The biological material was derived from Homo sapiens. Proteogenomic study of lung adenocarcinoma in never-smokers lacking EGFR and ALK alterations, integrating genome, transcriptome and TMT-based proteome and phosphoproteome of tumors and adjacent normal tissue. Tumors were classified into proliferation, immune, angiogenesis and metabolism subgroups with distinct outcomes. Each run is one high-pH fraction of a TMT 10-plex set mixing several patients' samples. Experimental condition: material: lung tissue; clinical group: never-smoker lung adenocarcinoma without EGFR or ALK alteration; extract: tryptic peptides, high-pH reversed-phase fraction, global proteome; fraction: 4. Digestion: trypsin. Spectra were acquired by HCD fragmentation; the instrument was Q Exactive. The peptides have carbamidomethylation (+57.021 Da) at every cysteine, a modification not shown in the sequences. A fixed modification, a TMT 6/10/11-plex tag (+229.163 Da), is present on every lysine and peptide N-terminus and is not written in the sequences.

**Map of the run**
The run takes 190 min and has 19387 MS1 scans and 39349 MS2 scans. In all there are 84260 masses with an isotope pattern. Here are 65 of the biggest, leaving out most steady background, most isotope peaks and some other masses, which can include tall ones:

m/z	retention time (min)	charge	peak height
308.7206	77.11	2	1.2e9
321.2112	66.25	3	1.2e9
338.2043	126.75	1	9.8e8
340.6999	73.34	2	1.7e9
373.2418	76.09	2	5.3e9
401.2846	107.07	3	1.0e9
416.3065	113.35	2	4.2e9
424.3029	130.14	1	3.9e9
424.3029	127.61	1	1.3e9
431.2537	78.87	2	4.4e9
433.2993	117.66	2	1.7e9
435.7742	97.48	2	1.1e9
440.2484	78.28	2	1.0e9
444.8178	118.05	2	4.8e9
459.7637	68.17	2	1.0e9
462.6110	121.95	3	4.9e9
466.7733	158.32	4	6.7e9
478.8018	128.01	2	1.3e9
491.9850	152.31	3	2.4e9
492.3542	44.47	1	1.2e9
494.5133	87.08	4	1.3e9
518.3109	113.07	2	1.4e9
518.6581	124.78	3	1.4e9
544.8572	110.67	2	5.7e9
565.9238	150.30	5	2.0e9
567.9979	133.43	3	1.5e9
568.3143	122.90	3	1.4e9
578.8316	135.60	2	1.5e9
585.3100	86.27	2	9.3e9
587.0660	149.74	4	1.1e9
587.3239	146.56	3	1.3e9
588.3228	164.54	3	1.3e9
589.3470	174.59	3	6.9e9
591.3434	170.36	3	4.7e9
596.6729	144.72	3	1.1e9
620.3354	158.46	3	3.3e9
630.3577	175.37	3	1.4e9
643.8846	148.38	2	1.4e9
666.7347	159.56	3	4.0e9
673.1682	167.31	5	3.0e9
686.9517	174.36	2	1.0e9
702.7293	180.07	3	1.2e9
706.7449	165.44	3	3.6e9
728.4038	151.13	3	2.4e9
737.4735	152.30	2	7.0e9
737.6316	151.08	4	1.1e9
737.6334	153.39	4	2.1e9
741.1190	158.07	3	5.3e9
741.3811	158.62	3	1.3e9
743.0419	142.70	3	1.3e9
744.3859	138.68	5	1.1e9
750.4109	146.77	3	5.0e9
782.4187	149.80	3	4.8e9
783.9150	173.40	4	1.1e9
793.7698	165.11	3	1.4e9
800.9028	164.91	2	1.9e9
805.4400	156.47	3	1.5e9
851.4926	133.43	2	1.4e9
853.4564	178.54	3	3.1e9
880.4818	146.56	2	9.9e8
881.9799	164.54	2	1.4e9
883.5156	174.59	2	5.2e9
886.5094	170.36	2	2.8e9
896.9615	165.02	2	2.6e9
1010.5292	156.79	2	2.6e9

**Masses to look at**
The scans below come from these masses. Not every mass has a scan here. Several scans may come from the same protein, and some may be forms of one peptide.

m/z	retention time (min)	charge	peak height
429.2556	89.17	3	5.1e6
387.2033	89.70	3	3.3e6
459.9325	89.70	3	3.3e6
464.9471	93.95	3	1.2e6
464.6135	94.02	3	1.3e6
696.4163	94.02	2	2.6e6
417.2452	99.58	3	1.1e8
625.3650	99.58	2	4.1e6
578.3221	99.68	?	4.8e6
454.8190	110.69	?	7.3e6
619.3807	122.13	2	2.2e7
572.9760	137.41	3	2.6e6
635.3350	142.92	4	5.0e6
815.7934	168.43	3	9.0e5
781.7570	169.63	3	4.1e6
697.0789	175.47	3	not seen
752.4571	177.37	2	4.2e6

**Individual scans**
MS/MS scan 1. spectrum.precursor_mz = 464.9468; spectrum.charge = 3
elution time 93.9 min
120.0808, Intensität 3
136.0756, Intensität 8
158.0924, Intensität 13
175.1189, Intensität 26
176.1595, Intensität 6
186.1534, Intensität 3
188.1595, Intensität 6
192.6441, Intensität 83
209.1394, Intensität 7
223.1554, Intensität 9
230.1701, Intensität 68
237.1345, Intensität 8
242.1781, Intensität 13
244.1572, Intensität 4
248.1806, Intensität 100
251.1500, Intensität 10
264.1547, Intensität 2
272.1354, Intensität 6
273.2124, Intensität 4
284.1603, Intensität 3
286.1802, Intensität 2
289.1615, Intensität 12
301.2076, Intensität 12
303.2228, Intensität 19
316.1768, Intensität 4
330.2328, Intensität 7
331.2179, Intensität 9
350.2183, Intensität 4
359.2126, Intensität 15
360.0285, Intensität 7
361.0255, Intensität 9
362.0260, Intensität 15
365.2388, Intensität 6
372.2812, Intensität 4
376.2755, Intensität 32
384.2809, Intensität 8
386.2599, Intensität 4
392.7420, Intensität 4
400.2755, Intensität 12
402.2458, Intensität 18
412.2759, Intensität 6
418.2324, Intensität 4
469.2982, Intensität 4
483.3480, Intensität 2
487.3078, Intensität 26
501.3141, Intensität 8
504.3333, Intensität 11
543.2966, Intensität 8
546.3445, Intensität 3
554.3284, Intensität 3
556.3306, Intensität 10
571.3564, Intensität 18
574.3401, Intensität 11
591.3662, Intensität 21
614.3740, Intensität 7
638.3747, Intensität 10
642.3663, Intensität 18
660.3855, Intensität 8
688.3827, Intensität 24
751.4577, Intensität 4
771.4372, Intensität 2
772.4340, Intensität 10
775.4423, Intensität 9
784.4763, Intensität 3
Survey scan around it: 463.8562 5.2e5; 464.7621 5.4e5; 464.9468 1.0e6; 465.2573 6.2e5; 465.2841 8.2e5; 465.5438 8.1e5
Identified fragments: 230.17 intact tag | 244.16 y2-NH3++ | 273.21 a1 | 301.21 b1 | 372.28 a2 | 376.28 y1 | 400.28 b2 | 469.30 b3-H2O | 487.31 b3 | 504.33 y2 | 546.34 a4 | 556.33 b4-H2O | 574.34 b4 | 591.37 y3 | 660.39 a5 | 688.38 b5
Candidates:
- AVSSNISQK picked at isotope +1 0.99

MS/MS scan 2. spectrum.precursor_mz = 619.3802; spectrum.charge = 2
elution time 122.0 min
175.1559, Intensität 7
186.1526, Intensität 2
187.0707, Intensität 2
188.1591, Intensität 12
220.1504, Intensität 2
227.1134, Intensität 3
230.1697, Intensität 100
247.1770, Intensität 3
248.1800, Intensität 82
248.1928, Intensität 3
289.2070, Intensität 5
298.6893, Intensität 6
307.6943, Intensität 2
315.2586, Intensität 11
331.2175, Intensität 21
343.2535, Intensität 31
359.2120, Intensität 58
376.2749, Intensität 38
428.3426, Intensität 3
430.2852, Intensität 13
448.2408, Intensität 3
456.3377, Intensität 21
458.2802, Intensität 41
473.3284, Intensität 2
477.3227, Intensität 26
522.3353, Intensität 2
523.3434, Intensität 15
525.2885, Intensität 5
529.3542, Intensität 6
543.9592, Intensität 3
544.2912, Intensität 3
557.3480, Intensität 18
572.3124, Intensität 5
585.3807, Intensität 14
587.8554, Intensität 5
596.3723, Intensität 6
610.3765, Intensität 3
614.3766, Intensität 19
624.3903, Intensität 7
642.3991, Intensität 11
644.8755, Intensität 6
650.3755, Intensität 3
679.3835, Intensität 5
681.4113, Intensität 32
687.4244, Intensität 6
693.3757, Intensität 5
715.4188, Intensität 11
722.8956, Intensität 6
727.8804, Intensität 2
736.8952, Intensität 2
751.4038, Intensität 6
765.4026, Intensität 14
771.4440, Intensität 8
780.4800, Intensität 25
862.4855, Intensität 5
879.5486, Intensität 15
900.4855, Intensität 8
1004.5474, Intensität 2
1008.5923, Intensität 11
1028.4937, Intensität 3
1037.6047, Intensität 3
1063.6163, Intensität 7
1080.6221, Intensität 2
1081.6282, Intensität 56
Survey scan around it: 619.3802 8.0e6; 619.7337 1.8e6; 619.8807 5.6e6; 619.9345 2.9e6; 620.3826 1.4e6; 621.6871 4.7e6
Identified fragments: 230.17 intact tag | 331.22 a1 | 359.21 b1 | 376.27 y1 | 430.29 a2 | 458.28 b2 | 523.34 y2 | 529.35 a3 | 557.35 b3 | 610.38 precursor-H2O++ | 624.39 y3 | 681.41 y4 | 687.42 a5 | 715.42 b5 | 780.48 y5 | 862.49 b6 | 879.55 y6
Candidates:
- EVVGTFK 0.99

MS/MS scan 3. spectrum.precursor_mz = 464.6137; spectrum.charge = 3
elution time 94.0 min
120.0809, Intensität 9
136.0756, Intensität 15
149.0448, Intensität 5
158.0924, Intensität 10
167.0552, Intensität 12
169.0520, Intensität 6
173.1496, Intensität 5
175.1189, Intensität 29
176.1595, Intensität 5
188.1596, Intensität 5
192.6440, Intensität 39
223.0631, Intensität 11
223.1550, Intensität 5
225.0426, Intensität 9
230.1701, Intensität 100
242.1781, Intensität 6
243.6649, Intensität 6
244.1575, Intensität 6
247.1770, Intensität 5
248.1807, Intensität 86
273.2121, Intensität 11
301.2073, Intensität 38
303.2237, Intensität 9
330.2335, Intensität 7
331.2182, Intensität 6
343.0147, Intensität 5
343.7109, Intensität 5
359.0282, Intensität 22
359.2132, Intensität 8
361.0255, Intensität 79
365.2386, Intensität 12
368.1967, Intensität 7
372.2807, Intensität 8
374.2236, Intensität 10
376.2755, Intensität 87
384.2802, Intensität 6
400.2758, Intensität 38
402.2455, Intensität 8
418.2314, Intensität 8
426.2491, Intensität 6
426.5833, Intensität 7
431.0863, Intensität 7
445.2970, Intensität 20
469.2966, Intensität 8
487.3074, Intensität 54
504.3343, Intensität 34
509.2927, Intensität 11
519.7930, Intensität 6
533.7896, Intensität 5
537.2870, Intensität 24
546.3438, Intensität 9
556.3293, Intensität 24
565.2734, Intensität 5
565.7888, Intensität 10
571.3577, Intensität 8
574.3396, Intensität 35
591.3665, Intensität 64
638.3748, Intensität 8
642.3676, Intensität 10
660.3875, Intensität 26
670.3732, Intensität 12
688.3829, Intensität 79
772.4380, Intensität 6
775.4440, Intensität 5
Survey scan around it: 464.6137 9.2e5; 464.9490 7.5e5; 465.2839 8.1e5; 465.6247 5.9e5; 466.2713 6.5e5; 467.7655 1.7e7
Identified fragments: 230.17 intact tag | 244.16 y2-NH3++ | 273.21 a1 | 301.21 b1 | 372.28 a2 | 376.28 y1 | 400.28 b2 | 469.30 b3-H2O | 487.31 b3 | 504.33 y2 | 546.34 a4 | 556.33 b4-H2O | 574.34 b4 | 591.37 y3 | 660.39 a5 | 670.37 b5-H2O | 688.38 b5
Candidates:
- AVSSNISQK 0.99

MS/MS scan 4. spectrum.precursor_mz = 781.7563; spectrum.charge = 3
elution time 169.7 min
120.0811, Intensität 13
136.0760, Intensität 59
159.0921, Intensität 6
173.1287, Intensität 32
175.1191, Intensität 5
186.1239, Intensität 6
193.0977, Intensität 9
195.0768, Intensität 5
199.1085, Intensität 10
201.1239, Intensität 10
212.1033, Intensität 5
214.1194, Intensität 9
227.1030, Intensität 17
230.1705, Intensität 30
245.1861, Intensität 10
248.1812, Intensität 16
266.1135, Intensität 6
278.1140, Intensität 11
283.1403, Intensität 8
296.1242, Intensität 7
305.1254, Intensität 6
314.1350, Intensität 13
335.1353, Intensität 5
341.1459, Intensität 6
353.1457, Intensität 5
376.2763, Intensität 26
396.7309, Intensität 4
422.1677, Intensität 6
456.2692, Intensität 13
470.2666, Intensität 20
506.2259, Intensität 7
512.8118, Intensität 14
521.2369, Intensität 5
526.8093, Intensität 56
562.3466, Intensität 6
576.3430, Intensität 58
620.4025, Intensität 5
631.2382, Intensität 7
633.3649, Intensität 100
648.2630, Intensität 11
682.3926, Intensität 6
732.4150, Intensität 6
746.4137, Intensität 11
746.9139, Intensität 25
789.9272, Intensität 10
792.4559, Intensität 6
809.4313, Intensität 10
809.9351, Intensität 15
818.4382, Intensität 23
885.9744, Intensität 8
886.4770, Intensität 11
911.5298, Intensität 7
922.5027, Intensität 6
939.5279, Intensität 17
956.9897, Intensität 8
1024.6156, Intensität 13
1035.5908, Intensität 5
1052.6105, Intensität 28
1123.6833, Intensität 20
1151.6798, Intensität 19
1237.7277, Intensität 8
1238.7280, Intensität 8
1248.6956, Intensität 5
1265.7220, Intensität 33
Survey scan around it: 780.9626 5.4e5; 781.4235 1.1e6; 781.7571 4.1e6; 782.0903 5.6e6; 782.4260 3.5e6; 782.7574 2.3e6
Identified fragments: 120.08 imm(F) | 136.08 imm(Y) | 173.13 SL-CO internal | 186.12 VN-CO internal | 199.11 PE-CO internal | 201.12 SL internal | 212.10 NP internal | 214.12 VN internal | 227.10 PE internal | 230.17 intact tag | 245.19 y2 | 278.11 YN internal | 296.12 PES-H2O internal | 314.14 PES internal | 335.14 GYN internal | 341.15 NPE internal | 396.73 b5++ | 422.17 SGYN internal | 470.27 b6++ | 526.81 b7++ | 576.34 b8++ | 620.40 a3 | 633.36 b9++ | 648.26 PESGYN internal | 746.41 b11++ | 789.93 b12++ | 792.46 b5 | 809.43 b13-H2O++ | 809.94 b13-H2O++ 13C | 818.44 b13++ | 911.53 a6 | 922.50 b6-NH3 | 939.53 b6 | 956.99 b15++ | 1024.62 a7 | 1035.59 b7-NH3 | 1052.61 b7 | 1123.68 a8 | 1151.68 b8 | 1237.73 a9 | 1238.73 a9 13C | 1248.70 b9-NH3 | 1265.72 b9
Candidates:
- RVYGSFLVNPESGYNVSLL 0.99

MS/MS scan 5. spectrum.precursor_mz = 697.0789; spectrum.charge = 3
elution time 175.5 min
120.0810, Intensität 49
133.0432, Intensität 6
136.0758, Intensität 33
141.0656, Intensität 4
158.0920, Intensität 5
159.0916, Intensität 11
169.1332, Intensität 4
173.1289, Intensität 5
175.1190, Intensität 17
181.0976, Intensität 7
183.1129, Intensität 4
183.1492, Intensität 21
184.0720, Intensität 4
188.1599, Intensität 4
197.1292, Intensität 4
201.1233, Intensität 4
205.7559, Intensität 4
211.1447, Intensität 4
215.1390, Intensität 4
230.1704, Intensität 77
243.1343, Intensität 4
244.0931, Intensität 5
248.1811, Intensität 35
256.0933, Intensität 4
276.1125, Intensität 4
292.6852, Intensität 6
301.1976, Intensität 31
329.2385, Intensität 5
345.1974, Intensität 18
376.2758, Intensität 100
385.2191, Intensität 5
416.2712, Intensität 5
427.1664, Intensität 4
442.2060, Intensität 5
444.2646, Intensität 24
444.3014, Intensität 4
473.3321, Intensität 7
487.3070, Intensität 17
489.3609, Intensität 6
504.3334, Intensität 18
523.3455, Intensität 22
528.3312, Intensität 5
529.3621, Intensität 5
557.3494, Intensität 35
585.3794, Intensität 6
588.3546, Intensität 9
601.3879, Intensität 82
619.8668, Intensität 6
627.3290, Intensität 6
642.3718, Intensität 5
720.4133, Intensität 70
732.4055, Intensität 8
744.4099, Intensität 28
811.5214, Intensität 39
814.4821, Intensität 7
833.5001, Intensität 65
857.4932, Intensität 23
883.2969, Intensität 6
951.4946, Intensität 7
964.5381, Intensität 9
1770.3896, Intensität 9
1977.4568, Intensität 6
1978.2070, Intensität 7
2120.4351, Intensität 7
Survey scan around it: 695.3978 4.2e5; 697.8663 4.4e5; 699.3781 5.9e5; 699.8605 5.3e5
Identified fragments: 136.08 imm(Y) | 173.13 SI-CO internal | 183.11 SI-H2O internal | 183.15 IP-CO internal | 201.12 SI internal | 211.14 IP internal | 230.17 intact tag | 292.69 y3-NH3++ | 301.20 y3++ | 345.20 b1 | 376.28 y1 | 416.27 a2 | 444.26 b2 | 487.31 y2-NH3 | 504.33 y2 | 557.35 b3 | 601.39 y3 | 720.41 b4 | 811.52 y5 | 814.48 y12-H2O++ | 833.50 b5 | 964.54 b6
Candidates:
- DVLYLMNSIPLPQK 0.99

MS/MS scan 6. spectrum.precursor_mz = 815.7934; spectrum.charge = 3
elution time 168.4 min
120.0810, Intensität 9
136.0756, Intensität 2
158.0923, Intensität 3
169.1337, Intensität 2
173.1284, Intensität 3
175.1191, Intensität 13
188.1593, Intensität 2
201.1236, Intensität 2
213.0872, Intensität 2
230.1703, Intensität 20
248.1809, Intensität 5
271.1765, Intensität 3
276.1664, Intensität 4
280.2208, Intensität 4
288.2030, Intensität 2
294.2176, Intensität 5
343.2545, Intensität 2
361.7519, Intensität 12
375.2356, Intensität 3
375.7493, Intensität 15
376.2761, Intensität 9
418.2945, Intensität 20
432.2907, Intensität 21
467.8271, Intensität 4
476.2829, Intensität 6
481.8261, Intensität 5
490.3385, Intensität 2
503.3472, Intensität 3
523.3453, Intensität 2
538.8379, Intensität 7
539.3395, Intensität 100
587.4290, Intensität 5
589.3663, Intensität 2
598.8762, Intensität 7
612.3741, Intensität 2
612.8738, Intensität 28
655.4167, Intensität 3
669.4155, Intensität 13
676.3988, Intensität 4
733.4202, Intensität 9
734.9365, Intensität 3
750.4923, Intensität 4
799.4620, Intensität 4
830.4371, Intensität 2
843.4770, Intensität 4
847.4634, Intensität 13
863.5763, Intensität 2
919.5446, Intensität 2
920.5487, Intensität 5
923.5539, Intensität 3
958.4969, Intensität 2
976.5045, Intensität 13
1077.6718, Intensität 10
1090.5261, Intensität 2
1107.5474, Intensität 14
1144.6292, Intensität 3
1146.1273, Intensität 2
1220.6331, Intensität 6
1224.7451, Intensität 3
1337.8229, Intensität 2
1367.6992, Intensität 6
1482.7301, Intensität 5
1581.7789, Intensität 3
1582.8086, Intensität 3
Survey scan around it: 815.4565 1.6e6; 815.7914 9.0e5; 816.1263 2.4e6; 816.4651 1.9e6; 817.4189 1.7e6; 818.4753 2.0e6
Identified fragments: 120.08 imm(F) | 136.08 imm(Y) | 158.09 y1-NH3 | 173.13 SI-CO internal | 175.12 y1 | 201.12 SI internal | 230.17 intact tag | 271.18 y2-NH3 | 288.20 y2 | 294.22 b1++ | 375.24 y3 | 375.75 b2++ | 432.29 b3++ | 476.28 y4 | 481.83 b4++ | 539.34 b5++ | 587.43 b1 | 589.37 y5 | 612.87 b6++ | 669.42 b7++ | 676.40 y6 | 733.42 y7 | 734.94 b8++ | 750.49 b2 | 799.46 b9++ | 830.44 y8-NH3 | 847.46 y8 | 863.58 b3 | 958.50 y9-H2O | 976.50 y9 | 1077.67 b5 | 1090.53 y10-NH3 | 1107.55 y10 | 1220.63 y11 | 1224.75 b6 | 1337.82 b7 | 1367.70 y12 | 1482.73 y13
Candidates:
- KYIVDFLMENGSITSIR picked at isotope +1 0.99

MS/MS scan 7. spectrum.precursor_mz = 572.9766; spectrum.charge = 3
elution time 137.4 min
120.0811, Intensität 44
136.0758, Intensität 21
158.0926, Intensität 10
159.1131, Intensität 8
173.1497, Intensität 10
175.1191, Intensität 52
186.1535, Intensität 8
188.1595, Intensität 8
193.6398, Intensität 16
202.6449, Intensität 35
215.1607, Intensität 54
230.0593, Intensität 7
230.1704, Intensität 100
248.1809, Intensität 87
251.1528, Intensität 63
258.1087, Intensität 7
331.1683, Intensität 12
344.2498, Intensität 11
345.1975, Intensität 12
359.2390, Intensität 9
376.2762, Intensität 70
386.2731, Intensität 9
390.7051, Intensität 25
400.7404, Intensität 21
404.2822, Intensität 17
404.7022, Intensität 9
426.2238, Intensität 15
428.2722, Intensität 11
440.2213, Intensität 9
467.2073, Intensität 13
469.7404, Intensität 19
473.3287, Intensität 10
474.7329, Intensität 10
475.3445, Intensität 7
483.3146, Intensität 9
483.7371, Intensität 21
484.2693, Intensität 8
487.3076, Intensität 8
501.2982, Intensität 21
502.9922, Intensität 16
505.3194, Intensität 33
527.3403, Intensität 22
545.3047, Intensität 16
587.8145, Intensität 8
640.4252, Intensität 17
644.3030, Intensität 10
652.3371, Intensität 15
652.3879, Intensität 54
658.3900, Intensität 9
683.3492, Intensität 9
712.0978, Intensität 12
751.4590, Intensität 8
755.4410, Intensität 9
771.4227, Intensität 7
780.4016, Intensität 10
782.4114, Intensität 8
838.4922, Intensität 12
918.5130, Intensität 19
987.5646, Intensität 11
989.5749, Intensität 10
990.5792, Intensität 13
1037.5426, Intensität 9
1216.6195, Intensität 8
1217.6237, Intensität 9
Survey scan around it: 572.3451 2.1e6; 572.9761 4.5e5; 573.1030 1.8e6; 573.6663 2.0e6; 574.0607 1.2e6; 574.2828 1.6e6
Identified fragments: 120.08 imm(F) | 193.64 b1++ | 230.17 intact tag | 251.15 b2++ | 331.17 b3++ | 376.28 y1 | 386.27 b1 | 404.70 b4++ | 440.22 b5++ | 474.73 b6-H2O++ | 483.74 b6++ | 484.27 b2-NH3 | 487.31 y2-H2O | 501.30 b2 | 505.32 y2 | 644.30 b3-NH3 | 652.39 y3 | 751.46 y4 | 838.49 y5 | 1216.62 y8 | 1217.62 y8 13C
Candidates:
- RN[Deamidated]CFASVFEK 0.99

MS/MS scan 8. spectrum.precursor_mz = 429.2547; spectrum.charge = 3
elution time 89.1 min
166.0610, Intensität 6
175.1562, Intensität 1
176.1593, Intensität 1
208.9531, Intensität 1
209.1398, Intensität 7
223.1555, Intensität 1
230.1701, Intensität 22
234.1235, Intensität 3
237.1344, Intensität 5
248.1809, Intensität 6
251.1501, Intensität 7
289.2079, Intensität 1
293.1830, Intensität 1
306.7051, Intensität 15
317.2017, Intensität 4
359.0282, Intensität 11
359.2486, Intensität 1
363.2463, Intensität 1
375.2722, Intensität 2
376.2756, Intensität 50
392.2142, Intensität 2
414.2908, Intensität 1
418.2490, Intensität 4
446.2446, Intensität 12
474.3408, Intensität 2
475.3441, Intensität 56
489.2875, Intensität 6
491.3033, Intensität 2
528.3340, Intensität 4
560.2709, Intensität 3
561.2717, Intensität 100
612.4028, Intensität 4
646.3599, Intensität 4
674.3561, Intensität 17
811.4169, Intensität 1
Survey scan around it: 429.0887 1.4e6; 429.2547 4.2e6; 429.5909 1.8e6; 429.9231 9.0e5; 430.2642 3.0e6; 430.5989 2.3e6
Identified fragments: 209.14 HV-CO internal | 223.16 IH-CO internal | 230.17 intact tag | 237.13 HV internal | 251.15 IH internal | 289.21 a1 | 306.71 y3++ | 317.20 b1 | 359.25 y1-NH3 | 363.25 y4++ | 376.28 y1 | 418.25 a2 | 446.24 b2 | 475.34 y2 | 561.27 b3 | 612.40 y3 | 646.36 a4 | 674.36 b4 | 811.42 b5
Candidates:
- SEDIHVK 0.99

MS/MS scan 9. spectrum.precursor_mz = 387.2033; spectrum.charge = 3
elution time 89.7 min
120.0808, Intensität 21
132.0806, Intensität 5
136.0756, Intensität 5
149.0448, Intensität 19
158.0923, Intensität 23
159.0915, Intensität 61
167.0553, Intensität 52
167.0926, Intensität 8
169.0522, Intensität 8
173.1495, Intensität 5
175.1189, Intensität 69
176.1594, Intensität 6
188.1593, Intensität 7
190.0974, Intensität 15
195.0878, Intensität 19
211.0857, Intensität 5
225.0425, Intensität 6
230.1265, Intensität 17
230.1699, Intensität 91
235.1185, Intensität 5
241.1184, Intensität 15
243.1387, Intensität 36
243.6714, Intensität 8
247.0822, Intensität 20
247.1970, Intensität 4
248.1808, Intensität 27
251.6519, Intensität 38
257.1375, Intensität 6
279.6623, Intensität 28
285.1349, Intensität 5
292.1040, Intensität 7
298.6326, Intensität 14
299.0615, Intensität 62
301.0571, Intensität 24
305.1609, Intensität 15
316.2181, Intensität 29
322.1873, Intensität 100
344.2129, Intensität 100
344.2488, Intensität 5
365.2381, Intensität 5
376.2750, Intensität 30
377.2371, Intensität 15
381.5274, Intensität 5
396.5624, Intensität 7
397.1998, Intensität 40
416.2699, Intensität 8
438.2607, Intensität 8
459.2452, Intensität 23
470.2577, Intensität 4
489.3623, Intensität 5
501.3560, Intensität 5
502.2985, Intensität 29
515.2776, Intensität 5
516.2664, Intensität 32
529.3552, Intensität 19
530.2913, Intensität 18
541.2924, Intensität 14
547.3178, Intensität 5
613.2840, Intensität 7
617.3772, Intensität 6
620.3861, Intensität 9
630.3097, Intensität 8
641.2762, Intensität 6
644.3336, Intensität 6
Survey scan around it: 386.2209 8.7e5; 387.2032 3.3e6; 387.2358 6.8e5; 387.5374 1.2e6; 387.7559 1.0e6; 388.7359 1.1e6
Identified fragments: 120.08 imm(F) | 158.09 y1-NH3 | 159.09 imm(W) | 167.09 GH-CO internal | 175.12 y1 | 195.09 GH internal | 230.13 y3++ | 230.17 intact tag | 257.14 HF-CO internal | 285.13 HF internal | 305.16 y2-NH3 | 316.22 a1 | 322.19 y2 | 344.21 b1 | 381.53 precursor-NH3+++ | 459.25 y3 | 502.30 a2 | 516.27 y4 | 530.29 b2 | 613.28 y5-NH3 | 630.31 y5 | 644.33 b3
Candidates:
- NWNGHFR 0.99

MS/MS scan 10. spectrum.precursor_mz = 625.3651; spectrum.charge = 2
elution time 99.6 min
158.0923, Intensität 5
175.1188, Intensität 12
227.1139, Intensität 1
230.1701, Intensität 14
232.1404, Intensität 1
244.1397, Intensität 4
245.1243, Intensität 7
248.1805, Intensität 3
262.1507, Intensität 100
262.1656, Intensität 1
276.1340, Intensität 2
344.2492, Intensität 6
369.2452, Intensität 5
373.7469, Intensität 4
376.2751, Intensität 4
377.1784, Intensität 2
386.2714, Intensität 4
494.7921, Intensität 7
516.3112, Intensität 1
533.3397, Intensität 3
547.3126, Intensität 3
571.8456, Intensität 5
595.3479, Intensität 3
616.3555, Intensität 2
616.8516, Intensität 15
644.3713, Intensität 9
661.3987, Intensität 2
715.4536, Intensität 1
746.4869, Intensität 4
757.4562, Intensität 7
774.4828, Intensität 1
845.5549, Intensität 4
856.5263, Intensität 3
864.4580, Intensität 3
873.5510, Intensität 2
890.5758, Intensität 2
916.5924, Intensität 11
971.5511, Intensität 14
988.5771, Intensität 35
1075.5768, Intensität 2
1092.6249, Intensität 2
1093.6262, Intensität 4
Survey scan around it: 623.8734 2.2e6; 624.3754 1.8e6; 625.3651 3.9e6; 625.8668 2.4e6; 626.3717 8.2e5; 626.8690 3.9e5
Identified fragments: 158.09 y1-NH3 | 175.12 y1 | 230.17 intact tag | 244.14 y2-H2O | 245.12 y2-NH3 | 262.15 y2 | 276.13 FQ internal | 377.18 y3 | 386.27 b1 | 494.79 b6++ | 516.31 b2-NH3 | 533.34 b2 | 616.36 precursor-H2O++ | 616.85 precursor-NH3++ | 644.37 b3-NH3 | 661.40 b3 | 746.49 a4 | 757.46 b4-NH3 | 774.48 b4 | 845.55 a5 | 856.53 b5-NH3 | 864.46 y7 | 873.55 b5 | 971.55 b6-NH3 | 988.58 b6
Candidates:
- RFQLVDSR 0.99

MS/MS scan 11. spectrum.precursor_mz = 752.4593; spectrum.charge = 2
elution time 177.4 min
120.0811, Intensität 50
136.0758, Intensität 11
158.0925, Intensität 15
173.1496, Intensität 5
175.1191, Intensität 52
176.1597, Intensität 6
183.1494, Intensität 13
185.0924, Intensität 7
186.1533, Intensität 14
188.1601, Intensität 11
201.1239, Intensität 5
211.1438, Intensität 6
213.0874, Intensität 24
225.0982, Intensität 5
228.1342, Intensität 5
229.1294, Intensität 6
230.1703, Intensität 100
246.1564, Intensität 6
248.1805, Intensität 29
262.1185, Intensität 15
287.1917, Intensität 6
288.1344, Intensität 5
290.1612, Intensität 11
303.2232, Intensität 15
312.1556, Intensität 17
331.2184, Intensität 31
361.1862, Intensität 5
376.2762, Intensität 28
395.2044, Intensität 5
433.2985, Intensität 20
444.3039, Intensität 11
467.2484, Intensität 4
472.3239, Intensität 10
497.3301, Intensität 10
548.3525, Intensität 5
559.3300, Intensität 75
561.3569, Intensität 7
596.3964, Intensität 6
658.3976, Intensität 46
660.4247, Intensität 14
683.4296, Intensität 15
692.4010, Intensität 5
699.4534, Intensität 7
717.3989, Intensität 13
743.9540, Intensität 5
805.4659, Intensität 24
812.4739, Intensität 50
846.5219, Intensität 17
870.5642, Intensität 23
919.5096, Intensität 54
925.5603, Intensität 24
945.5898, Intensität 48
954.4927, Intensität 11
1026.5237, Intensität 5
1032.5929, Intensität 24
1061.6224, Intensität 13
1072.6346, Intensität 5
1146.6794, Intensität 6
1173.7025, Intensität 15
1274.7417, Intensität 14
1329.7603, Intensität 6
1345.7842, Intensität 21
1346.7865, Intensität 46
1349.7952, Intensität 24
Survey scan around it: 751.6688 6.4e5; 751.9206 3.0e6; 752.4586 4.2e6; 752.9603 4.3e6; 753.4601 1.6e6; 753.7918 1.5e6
Identified fragments: 120.08 imm(F) | 158.09 y1-NH3 | 175.12 y1 | 228.13 NI internal | 229.13 y2-NH3 | 230.17 intact tag | 246.16 y2 | 262.12 FN internal | 303.22 a1 | 331.22 b1 | 361.19 VFN internal | 444.30 b2 | 472.32 y4 | 559.33 b3 | 658.40 b4 | 699.45 y6 | 805.47 b5 | 846.52 y7 | 919.51 b6 | 945.59 y8 | 1032.59 b7 | 1173.70 y10
Candidates:
- TLDVFNIILAR 0.99

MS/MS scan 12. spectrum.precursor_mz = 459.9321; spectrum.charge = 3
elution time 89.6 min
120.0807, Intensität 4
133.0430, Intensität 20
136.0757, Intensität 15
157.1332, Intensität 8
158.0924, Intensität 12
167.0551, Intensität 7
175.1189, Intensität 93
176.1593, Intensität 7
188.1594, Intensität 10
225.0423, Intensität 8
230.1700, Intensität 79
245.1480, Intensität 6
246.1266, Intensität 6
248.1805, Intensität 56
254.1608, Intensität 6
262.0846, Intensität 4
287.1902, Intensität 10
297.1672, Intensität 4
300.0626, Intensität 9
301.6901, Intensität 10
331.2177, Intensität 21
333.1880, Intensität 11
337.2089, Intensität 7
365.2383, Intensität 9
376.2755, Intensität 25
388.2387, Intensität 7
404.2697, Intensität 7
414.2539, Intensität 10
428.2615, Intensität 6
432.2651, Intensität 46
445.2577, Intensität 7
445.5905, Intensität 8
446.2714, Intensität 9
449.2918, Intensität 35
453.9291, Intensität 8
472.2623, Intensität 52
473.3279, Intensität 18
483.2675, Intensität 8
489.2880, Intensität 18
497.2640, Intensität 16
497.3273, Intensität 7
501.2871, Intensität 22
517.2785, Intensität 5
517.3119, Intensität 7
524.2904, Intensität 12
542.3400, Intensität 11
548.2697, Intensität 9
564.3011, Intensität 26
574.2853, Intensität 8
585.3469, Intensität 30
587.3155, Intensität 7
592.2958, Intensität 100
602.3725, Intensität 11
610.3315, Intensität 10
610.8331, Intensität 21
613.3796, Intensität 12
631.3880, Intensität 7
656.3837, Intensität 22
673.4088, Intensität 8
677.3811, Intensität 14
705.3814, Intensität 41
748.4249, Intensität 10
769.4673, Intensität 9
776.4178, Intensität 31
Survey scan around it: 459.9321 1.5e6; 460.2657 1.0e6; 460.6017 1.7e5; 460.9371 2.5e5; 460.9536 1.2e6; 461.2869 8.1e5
Identified fragments: 133.04 imm(C(cam)) | 158.09 y1-NH3 | 175.12 y1 | 230.17 intact tag | 245.15 y4++ | 262.08 TC internal | 301.69 y5++ | 331.22 b1 | 337.21 y6++ | 404.27 a2 | 414.25 b2-H2O | 428.26 LGTR internal | 432.27 b2 | 453.93 precursor-H2O+++ | 472.26 y4-NH3 | 489.29 y4 | 524.29 y9++ | 564.30 a3 | 574.29 b3-H2O | 585.35 y5-NH3 | 592.30 b3 | 602.37 y5 | 656.38 y6-NH3 | 673.41 y6 | 677.38 a4 | 705.38 b4 | 748.42 a5 | 769.47 y7-NH3 | 776.42 b5
Candidates:
- TTCLALGTRR 0.95

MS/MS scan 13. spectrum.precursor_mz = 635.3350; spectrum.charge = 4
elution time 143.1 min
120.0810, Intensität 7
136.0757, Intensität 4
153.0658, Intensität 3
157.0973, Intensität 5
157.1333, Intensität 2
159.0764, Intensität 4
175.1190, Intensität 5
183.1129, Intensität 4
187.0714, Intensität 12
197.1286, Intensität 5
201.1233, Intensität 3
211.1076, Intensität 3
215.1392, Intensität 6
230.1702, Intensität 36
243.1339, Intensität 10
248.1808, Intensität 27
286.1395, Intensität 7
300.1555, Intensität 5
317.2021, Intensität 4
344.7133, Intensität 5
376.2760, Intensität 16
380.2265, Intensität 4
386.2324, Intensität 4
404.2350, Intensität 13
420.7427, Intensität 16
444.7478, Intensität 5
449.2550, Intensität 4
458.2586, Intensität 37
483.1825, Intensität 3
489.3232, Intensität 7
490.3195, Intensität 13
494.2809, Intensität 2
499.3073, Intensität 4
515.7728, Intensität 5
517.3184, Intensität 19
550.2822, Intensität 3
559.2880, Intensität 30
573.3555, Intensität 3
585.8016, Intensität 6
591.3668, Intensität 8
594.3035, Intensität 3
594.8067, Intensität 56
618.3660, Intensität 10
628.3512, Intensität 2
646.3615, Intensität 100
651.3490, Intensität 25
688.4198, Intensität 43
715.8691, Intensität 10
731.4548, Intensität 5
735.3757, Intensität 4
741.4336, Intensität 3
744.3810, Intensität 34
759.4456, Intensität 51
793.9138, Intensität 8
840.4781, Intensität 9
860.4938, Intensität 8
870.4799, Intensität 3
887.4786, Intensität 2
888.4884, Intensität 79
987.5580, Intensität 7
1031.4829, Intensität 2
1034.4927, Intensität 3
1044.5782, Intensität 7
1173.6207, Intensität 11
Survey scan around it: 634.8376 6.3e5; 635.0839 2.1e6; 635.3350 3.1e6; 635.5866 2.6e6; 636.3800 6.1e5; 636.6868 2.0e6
Identified fragments: 157.10 VG internal | 159.08 AS internal | 183.11 SL-H2O internal | 187.07 GE internal | 201.12 SL internal | 215.14 LE-CO internal | 230.17 intact tag | 243.13 LE internal | 286.14 EVG internal | 300.16 GEI internal | 317.20 b1 | 344.71 y4++ | 376.28 y1 | 404.24 b2 | 489.32 a3 | 490.32 y2 | 499.31 b3-H2O | 517.32 b3 | 573.36 y3-H2O | 591.37 y3 | 618.37 a4 | 628.35 b4-H2O | 646.36 b4 | 688.42 y4 | 731.45 a5 | 741.43 b5-H2O | 759.45 b5 | 860.49 a6 | 870.48 b6-H2O | 888.49 b6 | 987.56 b7 | 1044.58 b8 | 1173.62 b9
Candidates:
- SSLELEVGEIASDGSM[Oxidation]PTNK 0.90

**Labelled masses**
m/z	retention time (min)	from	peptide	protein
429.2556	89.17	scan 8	SEDIHVK	VPS13C
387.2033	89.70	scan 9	NWNGHFR	VPS13C
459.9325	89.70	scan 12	TTCLALGTRR	ATP2A2 (or a close relative)
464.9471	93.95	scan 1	AVSSNISQK picked at isotope +1	VPS13C
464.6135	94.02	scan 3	AVSSNISQK	VPS13C
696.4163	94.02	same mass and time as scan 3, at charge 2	AVSSNISQK	VPS13C
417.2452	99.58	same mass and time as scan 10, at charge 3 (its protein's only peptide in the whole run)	RFQLVDSR	TST (rests on one peptide)
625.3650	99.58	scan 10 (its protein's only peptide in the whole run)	RFQLVDSR	TST (rests on one peptide)
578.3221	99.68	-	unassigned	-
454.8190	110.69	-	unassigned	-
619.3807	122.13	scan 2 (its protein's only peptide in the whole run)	EVVGTFK	BCAT1 (rests on one peptide)
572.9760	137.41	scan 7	RN[Deamidated]CFASVFEK	ARPC2
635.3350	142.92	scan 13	SSLELEVGEIASDGSM[Oxidation]PTNK	VPS13C
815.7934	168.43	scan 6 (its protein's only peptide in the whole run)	KYIVDFLMENGSITSIR picked at isotope +1	EIF2B3 (rests on one peptide)
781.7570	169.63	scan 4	RVYGSFLVNPESGYNVSLL	ARPC2
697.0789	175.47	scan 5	DVLYLMNSIPLPQK	VPS13C
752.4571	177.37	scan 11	TLDVFNIILAR	VPS13C

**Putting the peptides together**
- Scans 1, 3, 5, 8, 9, 11 and 13: 6 peptides of Intermembrane lipid transfer protein VPS13C (VPS13C, Q709C8). These scans cover residues 435-445, 824-837, 1586-1594, 2722-2728, 2786-2792 and 2878-2897 of its 3753 residues.
- Scans 4 and 7: 2 peptides of Actin-related protein 2/3 complex subunit 2 (ARPC2, O15144). These scans cover residues 78-96 and 118-127 of its 300 residues.